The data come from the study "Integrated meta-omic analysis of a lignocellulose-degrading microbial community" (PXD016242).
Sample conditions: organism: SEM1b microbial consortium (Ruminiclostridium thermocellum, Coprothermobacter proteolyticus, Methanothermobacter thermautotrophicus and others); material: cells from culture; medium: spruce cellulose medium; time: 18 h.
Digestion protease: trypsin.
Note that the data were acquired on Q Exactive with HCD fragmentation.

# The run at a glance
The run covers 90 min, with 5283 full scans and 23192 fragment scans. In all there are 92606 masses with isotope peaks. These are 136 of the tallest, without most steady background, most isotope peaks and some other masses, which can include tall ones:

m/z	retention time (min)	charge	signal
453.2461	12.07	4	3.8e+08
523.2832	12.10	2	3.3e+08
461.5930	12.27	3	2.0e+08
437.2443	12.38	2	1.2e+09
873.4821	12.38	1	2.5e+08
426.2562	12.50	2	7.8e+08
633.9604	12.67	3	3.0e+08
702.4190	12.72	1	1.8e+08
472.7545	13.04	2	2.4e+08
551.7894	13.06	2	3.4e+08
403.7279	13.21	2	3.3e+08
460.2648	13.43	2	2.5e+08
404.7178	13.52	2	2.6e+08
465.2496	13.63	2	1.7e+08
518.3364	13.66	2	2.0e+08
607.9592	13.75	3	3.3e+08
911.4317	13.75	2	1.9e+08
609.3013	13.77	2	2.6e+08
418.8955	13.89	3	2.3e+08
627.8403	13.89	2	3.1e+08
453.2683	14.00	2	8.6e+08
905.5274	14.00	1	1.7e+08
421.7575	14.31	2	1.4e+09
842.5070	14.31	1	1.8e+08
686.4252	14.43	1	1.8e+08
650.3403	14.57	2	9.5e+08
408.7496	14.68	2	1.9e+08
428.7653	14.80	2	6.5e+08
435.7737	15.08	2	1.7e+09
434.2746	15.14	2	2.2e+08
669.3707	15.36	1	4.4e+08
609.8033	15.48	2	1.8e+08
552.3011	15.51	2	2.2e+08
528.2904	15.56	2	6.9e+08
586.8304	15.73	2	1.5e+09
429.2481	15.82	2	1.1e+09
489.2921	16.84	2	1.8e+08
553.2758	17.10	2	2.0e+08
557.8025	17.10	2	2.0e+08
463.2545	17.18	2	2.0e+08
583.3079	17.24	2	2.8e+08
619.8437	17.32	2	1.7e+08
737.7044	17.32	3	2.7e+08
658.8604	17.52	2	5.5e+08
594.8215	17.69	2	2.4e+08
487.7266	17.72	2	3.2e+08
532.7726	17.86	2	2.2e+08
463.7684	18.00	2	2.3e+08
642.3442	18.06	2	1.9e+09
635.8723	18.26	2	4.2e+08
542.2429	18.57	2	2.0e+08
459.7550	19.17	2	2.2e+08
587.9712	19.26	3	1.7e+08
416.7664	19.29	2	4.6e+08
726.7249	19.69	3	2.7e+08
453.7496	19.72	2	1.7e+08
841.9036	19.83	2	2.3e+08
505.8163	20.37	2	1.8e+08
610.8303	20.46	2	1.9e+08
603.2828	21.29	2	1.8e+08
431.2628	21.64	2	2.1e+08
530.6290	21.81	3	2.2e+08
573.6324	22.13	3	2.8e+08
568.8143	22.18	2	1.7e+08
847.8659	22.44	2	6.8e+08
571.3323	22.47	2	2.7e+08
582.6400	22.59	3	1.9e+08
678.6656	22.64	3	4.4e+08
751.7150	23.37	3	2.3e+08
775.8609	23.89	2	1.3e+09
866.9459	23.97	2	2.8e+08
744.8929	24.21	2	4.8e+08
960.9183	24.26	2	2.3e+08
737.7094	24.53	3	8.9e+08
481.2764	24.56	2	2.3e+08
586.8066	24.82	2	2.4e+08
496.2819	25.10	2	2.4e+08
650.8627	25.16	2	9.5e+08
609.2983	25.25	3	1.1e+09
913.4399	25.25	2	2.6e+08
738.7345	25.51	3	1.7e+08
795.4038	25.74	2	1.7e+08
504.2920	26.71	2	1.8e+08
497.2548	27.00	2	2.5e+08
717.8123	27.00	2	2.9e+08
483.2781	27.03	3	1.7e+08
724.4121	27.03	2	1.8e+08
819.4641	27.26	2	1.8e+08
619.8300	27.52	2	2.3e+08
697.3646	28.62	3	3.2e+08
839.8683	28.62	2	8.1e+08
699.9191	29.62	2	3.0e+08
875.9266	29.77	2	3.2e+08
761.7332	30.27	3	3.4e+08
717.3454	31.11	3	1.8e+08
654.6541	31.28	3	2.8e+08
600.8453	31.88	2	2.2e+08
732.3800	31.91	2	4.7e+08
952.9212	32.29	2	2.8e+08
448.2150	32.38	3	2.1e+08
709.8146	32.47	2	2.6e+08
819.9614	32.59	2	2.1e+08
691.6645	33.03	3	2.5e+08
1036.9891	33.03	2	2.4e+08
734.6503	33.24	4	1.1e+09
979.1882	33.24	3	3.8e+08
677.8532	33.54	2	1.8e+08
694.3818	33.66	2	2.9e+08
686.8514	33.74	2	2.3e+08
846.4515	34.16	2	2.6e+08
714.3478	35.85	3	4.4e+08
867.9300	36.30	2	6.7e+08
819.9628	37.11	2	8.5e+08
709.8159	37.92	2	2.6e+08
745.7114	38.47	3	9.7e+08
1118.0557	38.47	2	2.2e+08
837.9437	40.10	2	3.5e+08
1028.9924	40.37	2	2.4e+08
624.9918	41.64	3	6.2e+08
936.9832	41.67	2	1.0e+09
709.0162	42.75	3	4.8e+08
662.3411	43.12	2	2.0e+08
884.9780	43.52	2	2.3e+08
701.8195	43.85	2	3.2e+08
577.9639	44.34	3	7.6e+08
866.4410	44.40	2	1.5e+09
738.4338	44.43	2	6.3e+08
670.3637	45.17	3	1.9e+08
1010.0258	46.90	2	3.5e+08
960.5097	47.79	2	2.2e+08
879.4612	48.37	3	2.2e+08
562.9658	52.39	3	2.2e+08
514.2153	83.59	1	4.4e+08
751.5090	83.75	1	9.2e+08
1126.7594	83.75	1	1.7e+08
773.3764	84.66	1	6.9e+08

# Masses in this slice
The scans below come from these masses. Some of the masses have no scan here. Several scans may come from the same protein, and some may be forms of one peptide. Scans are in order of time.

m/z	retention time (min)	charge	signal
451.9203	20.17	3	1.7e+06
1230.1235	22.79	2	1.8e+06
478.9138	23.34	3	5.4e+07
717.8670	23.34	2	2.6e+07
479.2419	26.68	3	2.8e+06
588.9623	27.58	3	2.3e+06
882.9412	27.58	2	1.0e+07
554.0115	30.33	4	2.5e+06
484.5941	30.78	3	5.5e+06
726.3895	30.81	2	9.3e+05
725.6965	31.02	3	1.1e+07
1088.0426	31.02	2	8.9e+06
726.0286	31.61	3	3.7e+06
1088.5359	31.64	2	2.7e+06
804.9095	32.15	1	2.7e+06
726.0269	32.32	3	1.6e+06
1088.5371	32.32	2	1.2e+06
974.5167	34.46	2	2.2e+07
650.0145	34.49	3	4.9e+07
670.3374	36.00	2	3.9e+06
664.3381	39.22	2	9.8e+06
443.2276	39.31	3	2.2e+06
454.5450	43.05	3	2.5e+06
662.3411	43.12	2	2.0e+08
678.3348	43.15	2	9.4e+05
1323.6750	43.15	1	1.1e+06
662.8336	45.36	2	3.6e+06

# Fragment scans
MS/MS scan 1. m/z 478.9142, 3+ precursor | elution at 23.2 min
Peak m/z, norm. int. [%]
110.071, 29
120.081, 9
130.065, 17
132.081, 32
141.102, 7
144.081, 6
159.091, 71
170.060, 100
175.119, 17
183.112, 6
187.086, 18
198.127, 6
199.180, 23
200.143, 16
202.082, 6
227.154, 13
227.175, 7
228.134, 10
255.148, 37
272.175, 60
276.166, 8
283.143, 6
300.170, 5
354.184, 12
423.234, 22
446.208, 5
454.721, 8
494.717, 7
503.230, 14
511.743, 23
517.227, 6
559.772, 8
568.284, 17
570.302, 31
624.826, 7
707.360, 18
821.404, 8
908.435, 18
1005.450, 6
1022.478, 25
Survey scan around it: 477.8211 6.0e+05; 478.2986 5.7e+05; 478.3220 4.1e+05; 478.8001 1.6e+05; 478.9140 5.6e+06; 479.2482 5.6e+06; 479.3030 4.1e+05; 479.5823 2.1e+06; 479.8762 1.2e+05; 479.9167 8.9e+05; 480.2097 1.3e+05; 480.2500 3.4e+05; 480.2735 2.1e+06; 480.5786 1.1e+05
Peak annotations: {"y1 +R": 175.119, "y2 +T": 276.166, "y3 +F": 423.234, "y4 +F": 570.302, "y5 +H": 707.360, "y5^2+": 354.184, "y6 +N": 821.404, "y7 +S": 908.435, "y7^2+": 454.721, "y8 +N": 1022.478, "y8^2+": 511.743, "y9^2+ +I": 568.284, "y10^2+ +I": 624.826, "b2 +WI": 300.170, "y7-NH3^2+": 446.208, "y8-NH3": 1005.450, "y8-NH3^2+": 503.230, "y9-NH3^2+": 559.772, "a2": 272.175, "internal II-CO": 199.180, "internal NS": 202.082, "internal II": 227.175, "internal IN": 228.134, "imm(H)": 110.071, "imm(F)": 120.081, "imm(W)": 159.091}
Top hit: WIINSNHFFTR
Chance of being right: 99%
From: Dihydrolipoyl dehydrogenase (lpdA, B5Y9P9, Coprothermobacter proteolyticus)

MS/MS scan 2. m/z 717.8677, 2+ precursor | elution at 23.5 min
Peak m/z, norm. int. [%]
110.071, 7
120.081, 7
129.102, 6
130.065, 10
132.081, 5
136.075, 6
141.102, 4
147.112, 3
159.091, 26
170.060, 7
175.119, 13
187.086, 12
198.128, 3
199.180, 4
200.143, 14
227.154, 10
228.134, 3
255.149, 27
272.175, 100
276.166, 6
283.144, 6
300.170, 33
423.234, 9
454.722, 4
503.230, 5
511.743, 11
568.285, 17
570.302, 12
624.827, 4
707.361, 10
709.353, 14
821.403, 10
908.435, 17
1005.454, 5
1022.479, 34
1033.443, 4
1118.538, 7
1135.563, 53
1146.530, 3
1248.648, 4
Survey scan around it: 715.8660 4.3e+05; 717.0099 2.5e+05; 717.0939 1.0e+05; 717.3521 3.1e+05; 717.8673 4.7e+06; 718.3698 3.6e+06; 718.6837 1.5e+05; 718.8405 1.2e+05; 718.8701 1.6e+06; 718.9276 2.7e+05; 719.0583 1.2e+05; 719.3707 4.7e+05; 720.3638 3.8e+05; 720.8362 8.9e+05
Same neutral mass as scan 1, at another charge and at about the same time. Recurring here: that scan's y5, y6, y7, y7^2+, y8, y8^2+, y9^2+ and y10^2+.
Peak annotations: {"y1 +R": 175.119, "y2 +T": 276.166, "y3 +F": 423.234, "y4 +F": 570.302, "y5 +H": 707.361, "y6 +N": 821.403, "y7 +S": 908.435, "y7^2+": 454.722, "y8 +N": 1022.479, "y8^2+": 511.743, "y9 +I": 1135.563, "y9^2+": 568.285, "y10 +I": 1248.648, "y10^2+": 624.827, "b2 +WI": 300.170, "y8-NH3": 1005.454, "y8-NH3^2+": 503.230, "y9-NH3": 1118.538, "a2": 272.175, "p-NH3^2+": 709.353, "internal IN": 228.134, "imm(H)": 110.071, "imm(F)": 120.081, "imm(W)": 159.091}
Top hit: WIINSNHFFTR
Chance of being right: 99%
From: Dihydrolipoyl dehydrogenase (lpdA, B5Y9P9, Coprothermobacter proteolyticus)

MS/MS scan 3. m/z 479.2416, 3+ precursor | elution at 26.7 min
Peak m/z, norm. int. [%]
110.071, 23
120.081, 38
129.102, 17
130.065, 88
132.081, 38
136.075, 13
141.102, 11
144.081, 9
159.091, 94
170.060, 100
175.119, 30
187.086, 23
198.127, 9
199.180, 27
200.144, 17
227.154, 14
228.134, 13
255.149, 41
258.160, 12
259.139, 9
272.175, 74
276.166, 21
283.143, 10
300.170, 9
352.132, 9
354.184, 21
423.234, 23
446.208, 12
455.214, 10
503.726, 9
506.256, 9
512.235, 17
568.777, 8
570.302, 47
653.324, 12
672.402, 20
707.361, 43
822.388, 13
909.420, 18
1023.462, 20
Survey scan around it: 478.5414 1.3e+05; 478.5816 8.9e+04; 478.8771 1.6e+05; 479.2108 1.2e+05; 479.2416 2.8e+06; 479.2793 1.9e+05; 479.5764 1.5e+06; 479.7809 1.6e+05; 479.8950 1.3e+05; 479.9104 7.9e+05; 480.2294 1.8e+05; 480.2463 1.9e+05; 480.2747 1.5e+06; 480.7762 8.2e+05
Relative to scan 2, this peptide measures about 0.98 Da heavier. The peaks in common include that scan's b2, y1, y2, y3, y4 and y5. Moved by the same mass, divided by the ion's charge: scan 2's y6 to 822.388, y7 to 909.420, y7^2+ to 455.214, y8 to 1023.462, y8^2+ to 512.235.
Peak annotations: {"y1 +R": 175.119, "y2 +T": 276.166, "y3 +F": 423.234, "y4 +F": 570.302, "y5 +H": 707.361, "y5^2+": 354.184, "y6 +N(+0.98)": 822.388, "y7 +S": 909.420, "y7^2+": 455.214, "y8 +N": 1023.462, "y8^2+": 512.235, "y9^2+ +I": 568.777, "b2 +WI": 300.170, "y2-NH3": 259.139, "y7-H2O^2+": 446.208, "y8-NH3^2+": 503.726, "a2": 272.175, "internal IN": 228.134, "imm(H)": 110.071, "imm(F)": 120.081, "imm(W)": 159.091}
Top hit: WIINSN(+0.98)HFFTR
Chance of being right: 99%
From: Dihydrolipoyl dehydrogenase (lpdA, B5Y9P9, Coprothermobacter proteolyticus)

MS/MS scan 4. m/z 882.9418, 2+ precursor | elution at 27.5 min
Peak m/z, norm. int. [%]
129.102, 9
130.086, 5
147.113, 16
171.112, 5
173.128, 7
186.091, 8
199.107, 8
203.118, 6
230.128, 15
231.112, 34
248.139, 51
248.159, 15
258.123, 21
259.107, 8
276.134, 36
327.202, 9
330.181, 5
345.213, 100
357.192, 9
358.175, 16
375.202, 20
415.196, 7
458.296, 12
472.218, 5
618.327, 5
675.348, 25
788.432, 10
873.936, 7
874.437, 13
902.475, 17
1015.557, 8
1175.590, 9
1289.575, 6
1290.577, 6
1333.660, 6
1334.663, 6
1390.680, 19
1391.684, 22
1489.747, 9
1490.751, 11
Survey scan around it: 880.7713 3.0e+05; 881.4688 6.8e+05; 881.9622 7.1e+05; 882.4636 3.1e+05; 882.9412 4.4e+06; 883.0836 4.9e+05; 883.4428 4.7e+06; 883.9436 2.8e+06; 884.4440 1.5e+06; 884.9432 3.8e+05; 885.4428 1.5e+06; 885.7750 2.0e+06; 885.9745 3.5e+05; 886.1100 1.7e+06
Peak annotations: {"y1 +K": 147.113, "y2 +T": 248.159, "y3 +P": 345.213, "y4 +I": 458.296, "y5 +C(+57.02)": 618.327, "y6 +G": 675.348, "y7 +L": 788.432, "y8 +N": 902.475, "y9 +L": 1015.557, "y10 +C(+57.02)": 1175.590, "y12 +GT": 1333.660, "y13 +G": 1390.680, "y14 +V": 1489.747, "b2 +QF": 276.134, "b3 +V": 375.202, "y1-H2O": 129.102, "y1-NH3": 130.086, "y3-H2O": 327.202, "b2-H2O": 258.123, "b2-NH3": 259.107, "b3-H2O": 357.192, "b3-NH3": 358.175, "b4-NH3": 415.196, "b5-NH3": 472.218, "b12-H2O": 1289.575, "a2": 248.139, "p-H2O^2+": 873.936, "internal LG": 171.112, "internal PT": 199.107, "p-H2O^2+ isotope": 874.437, "b12-H2O isotope": 1290.577, "y12 isotope": 1334.663, "y13 isotope": 1391.684, "y14 isotope": 1490.751}
Top hit: QFVGGTC(+57.02)LNLGC(+57.02)IPTK
Chance of being right: 99%
From: Dihydrolipoyl dehydrogenase (lpdA, B5Y9P9, Coprothermobacter proteolyticus)

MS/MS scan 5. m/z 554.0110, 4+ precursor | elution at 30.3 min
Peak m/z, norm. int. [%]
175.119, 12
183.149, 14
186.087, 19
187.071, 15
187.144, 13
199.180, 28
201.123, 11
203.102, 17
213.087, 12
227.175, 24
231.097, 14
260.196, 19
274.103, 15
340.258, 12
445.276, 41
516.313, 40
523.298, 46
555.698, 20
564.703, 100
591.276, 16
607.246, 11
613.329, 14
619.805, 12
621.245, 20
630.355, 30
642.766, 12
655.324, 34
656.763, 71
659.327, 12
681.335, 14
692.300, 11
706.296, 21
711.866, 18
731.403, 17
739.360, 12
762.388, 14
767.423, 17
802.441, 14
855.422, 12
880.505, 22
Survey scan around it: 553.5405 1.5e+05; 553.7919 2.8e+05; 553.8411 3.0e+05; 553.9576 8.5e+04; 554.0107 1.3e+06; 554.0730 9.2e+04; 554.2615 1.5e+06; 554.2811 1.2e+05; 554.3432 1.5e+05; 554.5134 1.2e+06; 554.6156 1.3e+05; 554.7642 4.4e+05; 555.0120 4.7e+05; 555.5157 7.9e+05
Peak annotations: {"y2 +IK": 260.196, "y4 +GQ": 445.276, "y5 +A": 516.313, "y6 +N": 630.355, "y7 +T": 731.403, "y8 +A": 802.441, "y12^2+": 619.805, "y13^2+ +A": 655.324, "y14^2+ +I": 711.866, "y15^2+ +T": 762.388, "y17^2+ +DA": 855.422, "b3 +SGE": 274.103, "y6-NH3": 613.329}
Top hit: SGETEDATIADIAVATNAGQIK with a calcium ion in place of two protons (+37.947 Da) (unlocalised)
Chance of being right: 90%
From: Enolase (eno, A3DBQ5, Acetivibrio thermocellus)

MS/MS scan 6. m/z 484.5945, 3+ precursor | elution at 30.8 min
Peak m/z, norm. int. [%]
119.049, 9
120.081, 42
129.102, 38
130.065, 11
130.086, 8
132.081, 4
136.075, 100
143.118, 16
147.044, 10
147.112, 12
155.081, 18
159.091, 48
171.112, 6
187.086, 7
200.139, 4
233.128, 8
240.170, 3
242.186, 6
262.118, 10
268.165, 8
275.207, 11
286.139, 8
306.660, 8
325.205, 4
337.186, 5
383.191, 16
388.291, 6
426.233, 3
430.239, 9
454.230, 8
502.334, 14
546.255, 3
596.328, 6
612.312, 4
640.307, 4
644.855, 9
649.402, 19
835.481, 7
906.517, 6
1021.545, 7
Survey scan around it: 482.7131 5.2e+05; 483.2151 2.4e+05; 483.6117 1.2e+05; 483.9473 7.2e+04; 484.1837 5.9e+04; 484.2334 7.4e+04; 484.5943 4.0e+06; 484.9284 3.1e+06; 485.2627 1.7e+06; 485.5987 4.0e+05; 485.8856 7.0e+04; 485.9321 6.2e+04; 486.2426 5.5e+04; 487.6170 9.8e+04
Peak annotations: {"y1 +K": 147.112, "y2 +K": 275.207, "y3 +L": 388.291, "y4 +N": 502.334, "y5 +F": 649.402, "y5^2+": 325.205, "y6 +W": 835.481, "y7 +A": 906.517, "y8 +D": 1021.545, "y10^2+ +GL": 596.328, "y11^2+ +P": 644.855, "y11^3+": 430.239, "b5": 546.255, "y1-H2O": 129.102, "y1-NH3": 130.086, "a2": 233.128, "internal GL-CO": 143.118, "internal PG": 155.081, "internal GL": 171.112, "internal LK": 242.186, "internal FN": 262.118, "internal PGL": 268.165, "internal GLD": 286.139, "internal PGLD": 383.191, "internal PGLDA": 454.230, "internal PGLDAW": 640.307, "imm(F)": 120.081, "imm(Y)": 136.075, "imm(W)": 159.091}
Top hit: YPGLDAWFNLKK
Chance of being right: 99%
From: Enolase (eno, A3DBQ5, Acetivibrio thermocellus)

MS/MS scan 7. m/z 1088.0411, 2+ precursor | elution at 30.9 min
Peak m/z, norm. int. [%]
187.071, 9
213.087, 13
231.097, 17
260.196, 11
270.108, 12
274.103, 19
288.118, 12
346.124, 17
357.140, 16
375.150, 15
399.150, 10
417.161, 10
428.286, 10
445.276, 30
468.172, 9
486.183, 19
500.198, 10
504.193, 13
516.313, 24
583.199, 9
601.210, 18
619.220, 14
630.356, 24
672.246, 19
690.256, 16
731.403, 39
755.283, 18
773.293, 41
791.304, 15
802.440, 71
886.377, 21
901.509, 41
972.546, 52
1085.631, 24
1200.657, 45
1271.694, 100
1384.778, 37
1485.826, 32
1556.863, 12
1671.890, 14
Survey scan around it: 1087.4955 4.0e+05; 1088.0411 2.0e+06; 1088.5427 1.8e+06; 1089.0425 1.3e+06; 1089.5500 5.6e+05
Against scan 5, the neutral mass is about 37.95 Da lighter. Recurring here: that scan's b3, y2, y4, y5, y6, y7 and y8.
Peak annotations: {"y2 +IK": 260.196, "y4 +GQ": 445.276, "y5 +A": 516.313, "y6 +N": 630.356, "y7 +T": 731.403, "y8 +A": 802.440, "y9 +V": 901.509, "y10 +A": 972.546, "y11 +I": 1085.631, "y12 +D": 1200.657, "y13 +A": 1271.694, "y14 +I": 1384.778, "y15 +T": 1485.826, "y16 +A": 1556.863, "y17 +D": 1671.890, "b3 +SGE": 274.103, "b4 +T": 375.150, "b5 +E": 504.193, "b6 +D": 619.220, "b7 +A": 690.256, "b8 +T": 791.304, "b4-H2O": 357.140, "b5-H2O": 486.183, "b6-H2O": 601.210, "b7-H2O": 672.246, "b8-H2O": 773.293, "b9-H2O": 886.377, "internal GE": 187.071, "internal ET-H2O": 213.087, "internal ET": 231.097, "internal GET-H2O": 270.108, "internal GET": 288.118, "internal TED": 346.124, "internal GETE": 417.161}
Top hit: SGETEDATIADIAVATNAGQIK
Chance of being right: 99%
From: Enolase (eno, A3DBQ5, Acetivibrio thermocellus)

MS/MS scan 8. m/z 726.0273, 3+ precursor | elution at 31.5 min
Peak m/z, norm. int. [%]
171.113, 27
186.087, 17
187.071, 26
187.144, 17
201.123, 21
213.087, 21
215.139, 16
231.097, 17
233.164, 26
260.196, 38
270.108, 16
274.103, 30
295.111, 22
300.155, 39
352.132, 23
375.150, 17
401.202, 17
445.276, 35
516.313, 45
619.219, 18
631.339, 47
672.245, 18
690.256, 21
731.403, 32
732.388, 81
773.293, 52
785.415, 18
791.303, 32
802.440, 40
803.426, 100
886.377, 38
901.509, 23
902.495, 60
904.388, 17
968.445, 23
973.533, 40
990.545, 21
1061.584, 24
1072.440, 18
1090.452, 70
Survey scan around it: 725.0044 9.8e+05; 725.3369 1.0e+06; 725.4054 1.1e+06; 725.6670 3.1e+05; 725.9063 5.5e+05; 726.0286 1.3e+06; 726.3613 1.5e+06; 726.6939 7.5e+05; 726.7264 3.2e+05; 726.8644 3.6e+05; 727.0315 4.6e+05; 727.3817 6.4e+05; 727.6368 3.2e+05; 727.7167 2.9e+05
Compared with scan 7, the neutral mass is about 0.99 Da heavier. The peaks in common include scan 7's b3, b4, b6, b7, b8, y2, y4 and y5. Moved by the same mass: that scan's y6 to 631.339, y7 to 732.388, y8 to 803.426, y9 to 902.495, y10 to 973.533.
Peak annotations: {"y2 +IK": 260.196, "y4 +GQ": 445.276, "y5 +A": 516.313, "y6 +N(+0.98)": 631.339, "y7 +T": 732.388, "y8 +A": 803.426, "y9 +V": 902.495, "y10 +A": 973.533, "b3 +SGE": 274.103, "b4 +T": 375.150, "b6 +ED": 619.219, "b7 +A": 690.256, "b8 +T": 791.303, "b9 +I": 904.388, "b11 +AD": 1090.452, "y8-H2O": 785.415, "b7-H2O": 672.245, "b8-H2O": 773.293, "b9-H2O": 886.377, "b11-H2O": 1072.440, "internal AV": 171.113, "internal GQ": 186.087, "internal GE": 187.071, "internal TI-CO": 187.144, "internal ET-H2O": 213.087, "internal TI": 215.139, "internal ET": 231.097, "internal IAD": 300.155, "internal DATI": 401.202}
Top hit: SGETEDATIADIAVATN(+0.98)AGQIK
Chance of being right: 99%
From: Enolase (eno, A3DBQ5, Acetivibrio thermocellus)

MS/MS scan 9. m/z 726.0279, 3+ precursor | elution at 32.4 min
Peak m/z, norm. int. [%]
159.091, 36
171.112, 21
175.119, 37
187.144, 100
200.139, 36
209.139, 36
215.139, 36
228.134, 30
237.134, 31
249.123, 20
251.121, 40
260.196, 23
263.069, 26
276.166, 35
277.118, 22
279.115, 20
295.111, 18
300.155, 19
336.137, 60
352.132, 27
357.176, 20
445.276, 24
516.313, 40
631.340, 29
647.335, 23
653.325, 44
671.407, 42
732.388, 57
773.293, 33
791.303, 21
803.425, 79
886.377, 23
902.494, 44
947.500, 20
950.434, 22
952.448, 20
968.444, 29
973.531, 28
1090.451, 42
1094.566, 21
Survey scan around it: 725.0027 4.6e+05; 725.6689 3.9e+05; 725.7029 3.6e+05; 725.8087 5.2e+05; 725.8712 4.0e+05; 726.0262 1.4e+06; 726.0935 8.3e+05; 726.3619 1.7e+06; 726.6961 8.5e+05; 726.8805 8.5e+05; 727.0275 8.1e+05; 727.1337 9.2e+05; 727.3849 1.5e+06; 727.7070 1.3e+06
Same precursor as scan 8. Recurring here: scan 8's y2, y4, y5, y6, y7, y8, y9 and y10.
Peak annotations: {"y2 +IK": 260.196, "y4 +GQ": 445.276, "y5 +A": 516.313, "y6 +N(+0.98)": 631.340, "y7 +T": 732.388, "y8 +A": 803.425, "y9 +V": 902.494, "y10 +A": 973.531, "b8": 791.303, "b11 +IAD": 1090.451, "b8-H2O": 773.293, "b9-H2O": 886.377, "internal IAD": 300.155}
Top hit: SGETEDATIADIAVATN(+0.98)AGQIK
Chance of being right: 90%
From: Enolase (eno, A3DBQ5, Acetivibrio thermocellus)

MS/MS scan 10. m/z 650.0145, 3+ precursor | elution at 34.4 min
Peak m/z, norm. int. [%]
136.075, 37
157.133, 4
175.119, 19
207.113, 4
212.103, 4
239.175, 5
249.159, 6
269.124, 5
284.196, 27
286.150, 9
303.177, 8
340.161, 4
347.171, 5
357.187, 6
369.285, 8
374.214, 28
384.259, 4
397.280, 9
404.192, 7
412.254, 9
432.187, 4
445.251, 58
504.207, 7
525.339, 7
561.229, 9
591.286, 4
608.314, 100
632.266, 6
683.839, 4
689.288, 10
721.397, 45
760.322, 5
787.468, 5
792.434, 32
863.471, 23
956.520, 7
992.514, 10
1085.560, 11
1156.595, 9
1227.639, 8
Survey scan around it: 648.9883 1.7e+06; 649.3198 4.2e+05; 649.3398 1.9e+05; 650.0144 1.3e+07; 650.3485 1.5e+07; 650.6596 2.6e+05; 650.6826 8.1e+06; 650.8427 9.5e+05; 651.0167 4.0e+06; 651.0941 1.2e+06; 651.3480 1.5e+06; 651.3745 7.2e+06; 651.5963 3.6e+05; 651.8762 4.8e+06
Peak annotations: {"y1 +R": 175.119, "y2 +Q": 303.177, "y3 +A": 374.214, "y4 +A": 445.251, "y5 +Y": 608.314, "y6 +L": 721.397, "y7 +A": 792.434, "y8 +A": 863.471, "y9 +E": 992.514, "y13^2+": 683.839, "b3 +LGI": 284.196, "b4 +I": 397.280, "b6 +GA": 525.339, "b11": 956.520, "b12 +E": 1085.560, "b13 +A": 1156.595, "b14 +A": 1227.639, "y2-NH3": 286.150, "y3-NH3": 357.187, "y5-NH3": 591.286, "a4": 369.285, "internal GPG": 212.103, "internal GPGG": 269.124, "internal PGGYE": 504.207, "imm(Y)": 136.075}
Top hit: LGIIGAGPGGYEAALYAAQR
Chance of being right: 99%
From: Dihydrolipoyl dehydrogenase (lpdA, B5Y9P9, Coprothermobacter proteolyticus)

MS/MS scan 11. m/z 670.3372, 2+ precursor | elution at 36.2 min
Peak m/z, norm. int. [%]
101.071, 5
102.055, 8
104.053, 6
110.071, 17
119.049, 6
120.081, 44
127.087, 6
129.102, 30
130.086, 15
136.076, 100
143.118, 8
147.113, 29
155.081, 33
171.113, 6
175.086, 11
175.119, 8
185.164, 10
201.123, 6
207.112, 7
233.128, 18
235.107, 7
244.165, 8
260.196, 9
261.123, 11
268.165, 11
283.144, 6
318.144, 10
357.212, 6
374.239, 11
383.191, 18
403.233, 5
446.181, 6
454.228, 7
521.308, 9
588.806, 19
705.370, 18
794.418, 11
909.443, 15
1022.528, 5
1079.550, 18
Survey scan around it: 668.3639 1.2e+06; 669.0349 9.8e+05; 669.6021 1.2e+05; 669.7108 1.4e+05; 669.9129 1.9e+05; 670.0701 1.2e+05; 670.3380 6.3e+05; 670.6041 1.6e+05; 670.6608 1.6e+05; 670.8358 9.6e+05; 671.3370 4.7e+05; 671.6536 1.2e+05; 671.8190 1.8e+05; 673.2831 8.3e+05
Relative to scan 6, this peptide measures about 112.10 Da lighter. The peaks in common include that scan's y1. Shifted by that mass, divided by the ion's charge: scan 6's y7 to 794.418 (y6 here), y8 to 909.443 (y7 here), y11^2+ to 588.806 (y10^2+ here).
Peak annotations: {"y1 +K": 147.113, "y2 +L": 260.196, "y3 +N": 374.239, "y4 +F": 521.308, "y6 +AW(+15.99)": 794.418, "y7 +D": 909.443, "y8 +L": 1022.528, "y9 +G": 1079.550, "y10^2+ +P": 588.806, "b2 +YP": 261.123, "b3 +G": 318.144, "y1-H2O": 129.102, "y1-NH3": 130.086, "y3-NH3": 357.212, "a2": 233.128, "internal PG-CO": 127.087, "internal GL-CO": 143.118, "internal PG": 155.081, "internal GL": 171.113, "internal PGL": 268.165, "internal PGLD": 383.191, "internal PGLDA": 454.228, "imm(F)": 120.081, "imm(Y)": 136.076}
Top hit: YPGLDAW(+15.99)FNLK
Chance of being right: 75%
From: Enolase (eno, A3DBQ5, Acetivibrio thermocellus), if the peptide is right

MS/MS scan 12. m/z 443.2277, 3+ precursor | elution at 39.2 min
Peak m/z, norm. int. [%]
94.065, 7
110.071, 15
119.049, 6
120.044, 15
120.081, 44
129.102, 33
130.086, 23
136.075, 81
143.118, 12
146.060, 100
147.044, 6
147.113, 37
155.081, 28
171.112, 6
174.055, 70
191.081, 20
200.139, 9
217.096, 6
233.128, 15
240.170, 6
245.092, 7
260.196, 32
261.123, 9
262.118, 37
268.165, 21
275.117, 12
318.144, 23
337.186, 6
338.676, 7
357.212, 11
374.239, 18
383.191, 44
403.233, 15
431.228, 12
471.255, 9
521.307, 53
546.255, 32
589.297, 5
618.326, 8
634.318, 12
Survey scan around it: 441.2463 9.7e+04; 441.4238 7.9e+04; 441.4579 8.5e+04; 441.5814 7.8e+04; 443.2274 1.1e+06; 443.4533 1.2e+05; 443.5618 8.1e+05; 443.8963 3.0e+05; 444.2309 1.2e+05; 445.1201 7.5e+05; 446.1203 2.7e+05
Peak annotations: {"y1 +K": 147.113, "y2 +L": 260.196, "y3 +N": 374.239, "y4 +F": 521.307, "b2 +YP": 261.123, "b3 +G": 318.144, "b4 +L": 431.228, "b5 +D": 546.255, "y1-H2O": 129.102, "y1-NH3": 130.086, "y3-NH3": 357.212, "a2": 233.128, "a4": 403.233, "internal GL-CO": 143.118, "internal PG": 155.081, "internal GL": 171.112, "internal AW(+3.99)": 262.118, "internal PGL": 268.165, "internal PGLD": 383.191, "imm(F)": 120.081, "imm(Y)": 136.075}
Top hit: YPGLDAW(+3.99)FNLK
Chance of being right: 85%
From: Enolase (eno, A3DBQ5, Acetivibrio thermocellus)

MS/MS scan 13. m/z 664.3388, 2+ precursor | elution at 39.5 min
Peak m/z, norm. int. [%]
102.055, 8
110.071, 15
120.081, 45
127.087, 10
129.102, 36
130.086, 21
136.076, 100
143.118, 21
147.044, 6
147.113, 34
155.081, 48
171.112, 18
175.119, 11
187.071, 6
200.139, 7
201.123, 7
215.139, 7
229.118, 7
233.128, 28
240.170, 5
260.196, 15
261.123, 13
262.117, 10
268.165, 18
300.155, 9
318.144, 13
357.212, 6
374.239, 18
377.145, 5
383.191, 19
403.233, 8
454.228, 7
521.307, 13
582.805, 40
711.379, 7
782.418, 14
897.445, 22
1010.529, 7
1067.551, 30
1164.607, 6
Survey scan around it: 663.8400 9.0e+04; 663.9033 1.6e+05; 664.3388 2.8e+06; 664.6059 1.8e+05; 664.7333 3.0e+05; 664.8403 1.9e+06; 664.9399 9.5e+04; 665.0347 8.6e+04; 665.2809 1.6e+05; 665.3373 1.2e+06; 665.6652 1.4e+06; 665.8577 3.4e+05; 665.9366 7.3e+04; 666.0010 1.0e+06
Same neutral mass as scan 12, in a different charge state and at about the same time. Shared peaks include scan 12's b2, b3, y1, y2, y3 and y4.
Peak annotations: {"y1 +K": 147.113, "y2 +L": 260.196, "y3 +N": 374.239, "y4 +F": 521.307, "y5 +W(+3.99)": 711.379, "y6 +A": 782.418, "y7 +D": 897.445, "y8 +L": 1010.529, "y9 +G": 1067.551, "y10 +P": 1164.607, "y10^2+": 582.805, "b2 +YP": 261.123, "b3 +G": 318.144, "y1-H2O": 129.102, "y1-NH3": 130.086, "y3-NH3": 357.212, "a2": 233.128, "internal PG-CO": 127.087, "internal GL-CO": 143.118, "internal PG": 155.081, "internal GL": 171.112, "internal DA": 187.071, "internal LD-CO": 201.123, "internal LD": 229.118, "internal AW(+3.99)": 262.117, "internal PGL": 268.165, "internal LDA": 300.155, "internal DAW(+3.99)": 377.145, "internal PGLD": 383.191, "internal PGLDA": 454.228, "imm(F)": 120.081, "imm(Y)": 136.076}
Top hit: YPGLDAW(+3.99)FNLK
Chance of being right: 90%
From: Enolase (eno, A3DBQ5, Acetivibrio thermocellus)

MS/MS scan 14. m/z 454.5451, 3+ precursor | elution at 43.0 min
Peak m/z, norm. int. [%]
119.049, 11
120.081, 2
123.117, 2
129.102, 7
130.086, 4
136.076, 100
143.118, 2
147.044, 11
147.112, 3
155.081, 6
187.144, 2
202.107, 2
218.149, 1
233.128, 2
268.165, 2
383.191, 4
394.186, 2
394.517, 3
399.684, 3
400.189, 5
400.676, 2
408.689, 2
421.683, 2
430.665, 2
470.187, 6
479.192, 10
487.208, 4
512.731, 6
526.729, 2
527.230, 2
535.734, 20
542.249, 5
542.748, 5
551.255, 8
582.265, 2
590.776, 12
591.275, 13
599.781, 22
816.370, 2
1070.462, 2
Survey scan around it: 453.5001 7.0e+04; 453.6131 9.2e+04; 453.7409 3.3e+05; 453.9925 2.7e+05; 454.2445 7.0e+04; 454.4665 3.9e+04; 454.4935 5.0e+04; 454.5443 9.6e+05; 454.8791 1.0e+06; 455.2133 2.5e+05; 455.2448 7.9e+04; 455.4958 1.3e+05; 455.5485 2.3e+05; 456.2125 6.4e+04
Peak annotations: no assignments
Top hit: unidentified

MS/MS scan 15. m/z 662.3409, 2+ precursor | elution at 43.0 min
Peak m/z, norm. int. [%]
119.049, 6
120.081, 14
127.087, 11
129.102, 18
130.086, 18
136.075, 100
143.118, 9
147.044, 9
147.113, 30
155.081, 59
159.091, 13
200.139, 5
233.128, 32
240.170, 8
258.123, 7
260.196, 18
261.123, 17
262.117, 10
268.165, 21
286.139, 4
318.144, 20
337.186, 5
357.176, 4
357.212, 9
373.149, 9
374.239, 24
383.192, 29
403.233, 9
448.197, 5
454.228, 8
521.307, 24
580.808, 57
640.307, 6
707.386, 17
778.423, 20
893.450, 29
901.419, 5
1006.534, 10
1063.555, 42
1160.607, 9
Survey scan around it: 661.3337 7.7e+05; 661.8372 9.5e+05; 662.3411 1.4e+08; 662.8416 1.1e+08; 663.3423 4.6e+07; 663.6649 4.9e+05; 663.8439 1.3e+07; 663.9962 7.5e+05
Relative to scan 12, this peptide measures about 3.99 Da lighter. Recurring here: scan 12's b2, b3, y1, y2, y3 and y4.
Peak annotations: {"y1 +K": 147.113, "y2 +L": 260.196, "y3 +N": 374.239, "y4 +F": 521.307, "y5 +W": 707.386, "y6 +A": 778.423, "y7 +D": 893.450, "y8 +L": 1006.534, "y9 +G": 1063.555, "y10 +P": 1160.607, "y10^2+": 580.808, "b2 +YP": 261.123, "b3 +G": 318.144, "y1-H2O": 129.102, "y1-NH3": 130.086, "y3-NH3": 357.212, "a2": 233.128, "internal PG-CO": 127.087, "internal PG": 155.081, "internal AW": 258.123, "internal FN": 262.117, "internal PGL": 268.165, "internal GLD": 286.139, "internal GLDA": 357.176, "internal DAW": 373.149, "internal PGLD": 383.192, "internal WFN": 448.197, "internal PGLDA": 454.228, "internal PGLDAW": 640.307, "imm(F)": 120.081, "imm(Y)": 136.075, "imm(W)": 159.091}
Top hit: YPGLDAWFNLK
Chance of being right: 99%
From: Enolase (eno, A3DBQ5, Acetivibrio thermocellus)

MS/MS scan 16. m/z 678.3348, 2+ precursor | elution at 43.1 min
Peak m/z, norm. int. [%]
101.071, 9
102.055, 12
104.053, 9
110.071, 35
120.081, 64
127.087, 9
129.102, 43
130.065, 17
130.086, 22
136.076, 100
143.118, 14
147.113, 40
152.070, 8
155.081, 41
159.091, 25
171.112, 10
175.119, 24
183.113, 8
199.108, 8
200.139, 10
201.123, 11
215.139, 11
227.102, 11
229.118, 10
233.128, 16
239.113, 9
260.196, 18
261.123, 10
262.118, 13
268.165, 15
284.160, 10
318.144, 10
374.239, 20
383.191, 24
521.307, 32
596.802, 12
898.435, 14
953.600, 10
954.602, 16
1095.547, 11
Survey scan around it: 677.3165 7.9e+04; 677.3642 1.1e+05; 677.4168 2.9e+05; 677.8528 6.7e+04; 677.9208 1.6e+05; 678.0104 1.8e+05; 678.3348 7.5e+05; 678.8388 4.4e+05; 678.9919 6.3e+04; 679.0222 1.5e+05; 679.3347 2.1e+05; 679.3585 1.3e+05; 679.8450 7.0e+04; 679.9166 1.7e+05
Against scan 15, this peptide measures about 31.99 Da heavier. Shared peaks include scan 15's b2, b3, y1, y2, y3 and y4. Moved by the same mass, divided by the ion's charge: scan 15's y9 to 1095.547, y10^2+ to 596.802.
Peak annotations: {"y1 +K": 147.113, "y2 +L": 260.196, "y3 +N": 374.239, "y4 +F": 521.307, "y9": 1095.547, "y10^2+ +P": 596.802, "b2 +YP": 261.123, "b3 +G": 318.144, "y1-H2O": 129.102, "y1-NH3": 130.086, "a2": 233.128, "internal PG-CO": 127.087, "internal GL-CO": 143.118, "internal PG": 155.081, "internal GL": 171.112, "internal LD-CO": 201.123, "internal LD": 229.118, "internal FN": 262.118, "internal PGL": 268.165, "internal PGLD": 383.191, "imm(F)": 120.081, "imm(Y)": 136.076, "imm(W)": 159.091}
Top hit: YPGLDAW(+31.99)FNLK
Chance of being right: 85%
From: Enolase (eno, A3DBQ5, Acetivibrio thermocellus)

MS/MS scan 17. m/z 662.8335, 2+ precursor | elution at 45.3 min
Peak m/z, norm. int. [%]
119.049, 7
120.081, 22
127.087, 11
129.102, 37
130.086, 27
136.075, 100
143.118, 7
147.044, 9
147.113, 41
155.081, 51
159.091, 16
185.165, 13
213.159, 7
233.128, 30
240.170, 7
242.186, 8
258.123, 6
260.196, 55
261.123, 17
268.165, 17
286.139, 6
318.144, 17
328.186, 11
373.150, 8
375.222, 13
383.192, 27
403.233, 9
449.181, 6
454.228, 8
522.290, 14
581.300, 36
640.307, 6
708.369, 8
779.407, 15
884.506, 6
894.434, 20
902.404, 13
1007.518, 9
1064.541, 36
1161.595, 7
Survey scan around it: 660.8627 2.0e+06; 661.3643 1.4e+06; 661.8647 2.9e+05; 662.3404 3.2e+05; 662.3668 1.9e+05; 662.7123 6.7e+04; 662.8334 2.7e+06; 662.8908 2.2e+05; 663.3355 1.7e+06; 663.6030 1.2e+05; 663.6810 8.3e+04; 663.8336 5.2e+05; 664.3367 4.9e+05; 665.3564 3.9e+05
Relative to scan 15, the neutral mass is about 0.99 Da heavier. The peaks in common include that scan's b2, b3, y1 and y2. Moved by the same mass: that scan's y3 to 375.222, y4 to 522.290, y5 to 708.369, y6 to 779.407, y7 to 894.434.
Peak annotations: {"y1 +K": 147.113, "y2 +L": 260.196, "y3 +N(+0.98)": 375.222, "y4 +F": 522.290, "y5 +W": 708.369, "y6 +A": 779.407, "y7 +D": 894.434, "y8 +L": 1007.518, "y9 +G": 1064.541, "y10 +P": 1161.595, "y10^2+": 581.300, "b2 +YP": 261.123, "b3 +G": 318.144, "y1-H2O": 129.102, "y1-NH3": 130.086, "y2-H2O": 242.186, "a2": 233.128, "internal PG-CO": 127.087, "internal PG": 155.081, "internal AW": 258.123, "internal PGL": 268.165, "internal GLD": 286.139, "internal DAW": 373.150, "internal PGLD": 383.192, "internal WFN(+0.98)": 449.181, "internal PGLDA": 454.228, "internal PGLDAW": 640.307, "imm(F)": 120.081, "imm(Y)": 136.075, "imm(W)": 159.091}
Top hit: YPGLDAWFN(+0.98)LK
Chance of being right: 99%
From: Enolase (eno, A3DBQ5, Acetivibrio thermocellus)

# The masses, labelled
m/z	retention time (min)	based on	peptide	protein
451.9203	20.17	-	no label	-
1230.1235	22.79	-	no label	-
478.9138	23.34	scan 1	WIINSNHFFTR	lpdA
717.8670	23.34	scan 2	WIINSNHFFTR	lpdA
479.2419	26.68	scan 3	WIINSN(+0.98)HFFTR	lpdA
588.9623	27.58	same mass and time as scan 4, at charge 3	QFVGGTC(+57.02)LNLGC(+57.02)IPTK	lpdA
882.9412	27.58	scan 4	QFVGGTC(+57.02)LNLGC(+57.02)IPTK	lpdA
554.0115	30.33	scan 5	SGETEDATIADIAVATNAGQIK + a calcium ion in place of two protons (+37.947 Da) (site open)	eno
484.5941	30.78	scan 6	YPGLDAWFNLKK	eno
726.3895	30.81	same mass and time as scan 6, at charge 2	YPGLDAWFNLKK	eno
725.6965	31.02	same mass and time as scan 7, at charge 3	SGETEDATIADIAVATNAGQIK	eno
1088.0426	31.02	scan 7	SGETEDATIADIAVATNAGQIK	eno
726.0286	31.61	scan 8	SGETEDATIADIAVATN(+0.98)AGQIK	eno
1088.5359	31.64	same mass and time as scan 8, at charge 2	SGETEDATIADIAVATN(+0.98)AGQIK	eno
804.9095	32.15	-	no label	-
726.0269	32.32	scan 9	SGETEDATIADIAVATN(+0.98)AGQIK	eno
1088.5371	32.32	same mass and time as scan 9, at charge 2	SGETEDATIADIAVATN(+0.98)AGQIK	eno
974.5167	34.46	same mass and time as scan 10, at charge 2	LGIIGAGPGGYEAALYAAQR	lpdA
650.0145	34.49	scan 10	LGIIGAGPGGYEAALYAAQR	lpdA
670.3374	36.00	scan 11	YPGLDAW(+15.99)FNLK (uncertain)	eno, if the peptide is right
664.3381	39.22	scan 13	YPGLDAW(+3.99)FNLK	eno
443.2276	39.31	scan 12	YPGLDAW(+3.99)FNLK	eno
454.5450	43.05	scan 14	no label	-
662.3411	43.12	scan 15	YPGLDAWFNLK	eno
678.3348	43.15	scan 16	YPGLDAW(+31.99)FNLK	eno
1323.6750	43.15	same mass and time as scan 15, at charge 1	YPGLDAWFNLK	eno
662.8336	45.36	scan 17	YPGLDAWFN(+0.98)LK	eno

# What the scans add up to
- Scans 1, 2, 3, 4 and 10: 3 peptides of Dihydrolipoyl dehydrogenase (lpdA, B5Y9P9, Coprothermobacter proteolyticus). These scans cover residues 3-22, 32-47 and 150-160 of its 454 residues.
- Scans 5, 6, 7, 8, 9, 12, 13, 15, 16 and 17: 3 peptides of Enolase (eno, A3DBQ5, Acetivibrio thermocellus). These scans cover residues 371-392 and 421-432 of its 433 residues. Scan 11 may belong here too.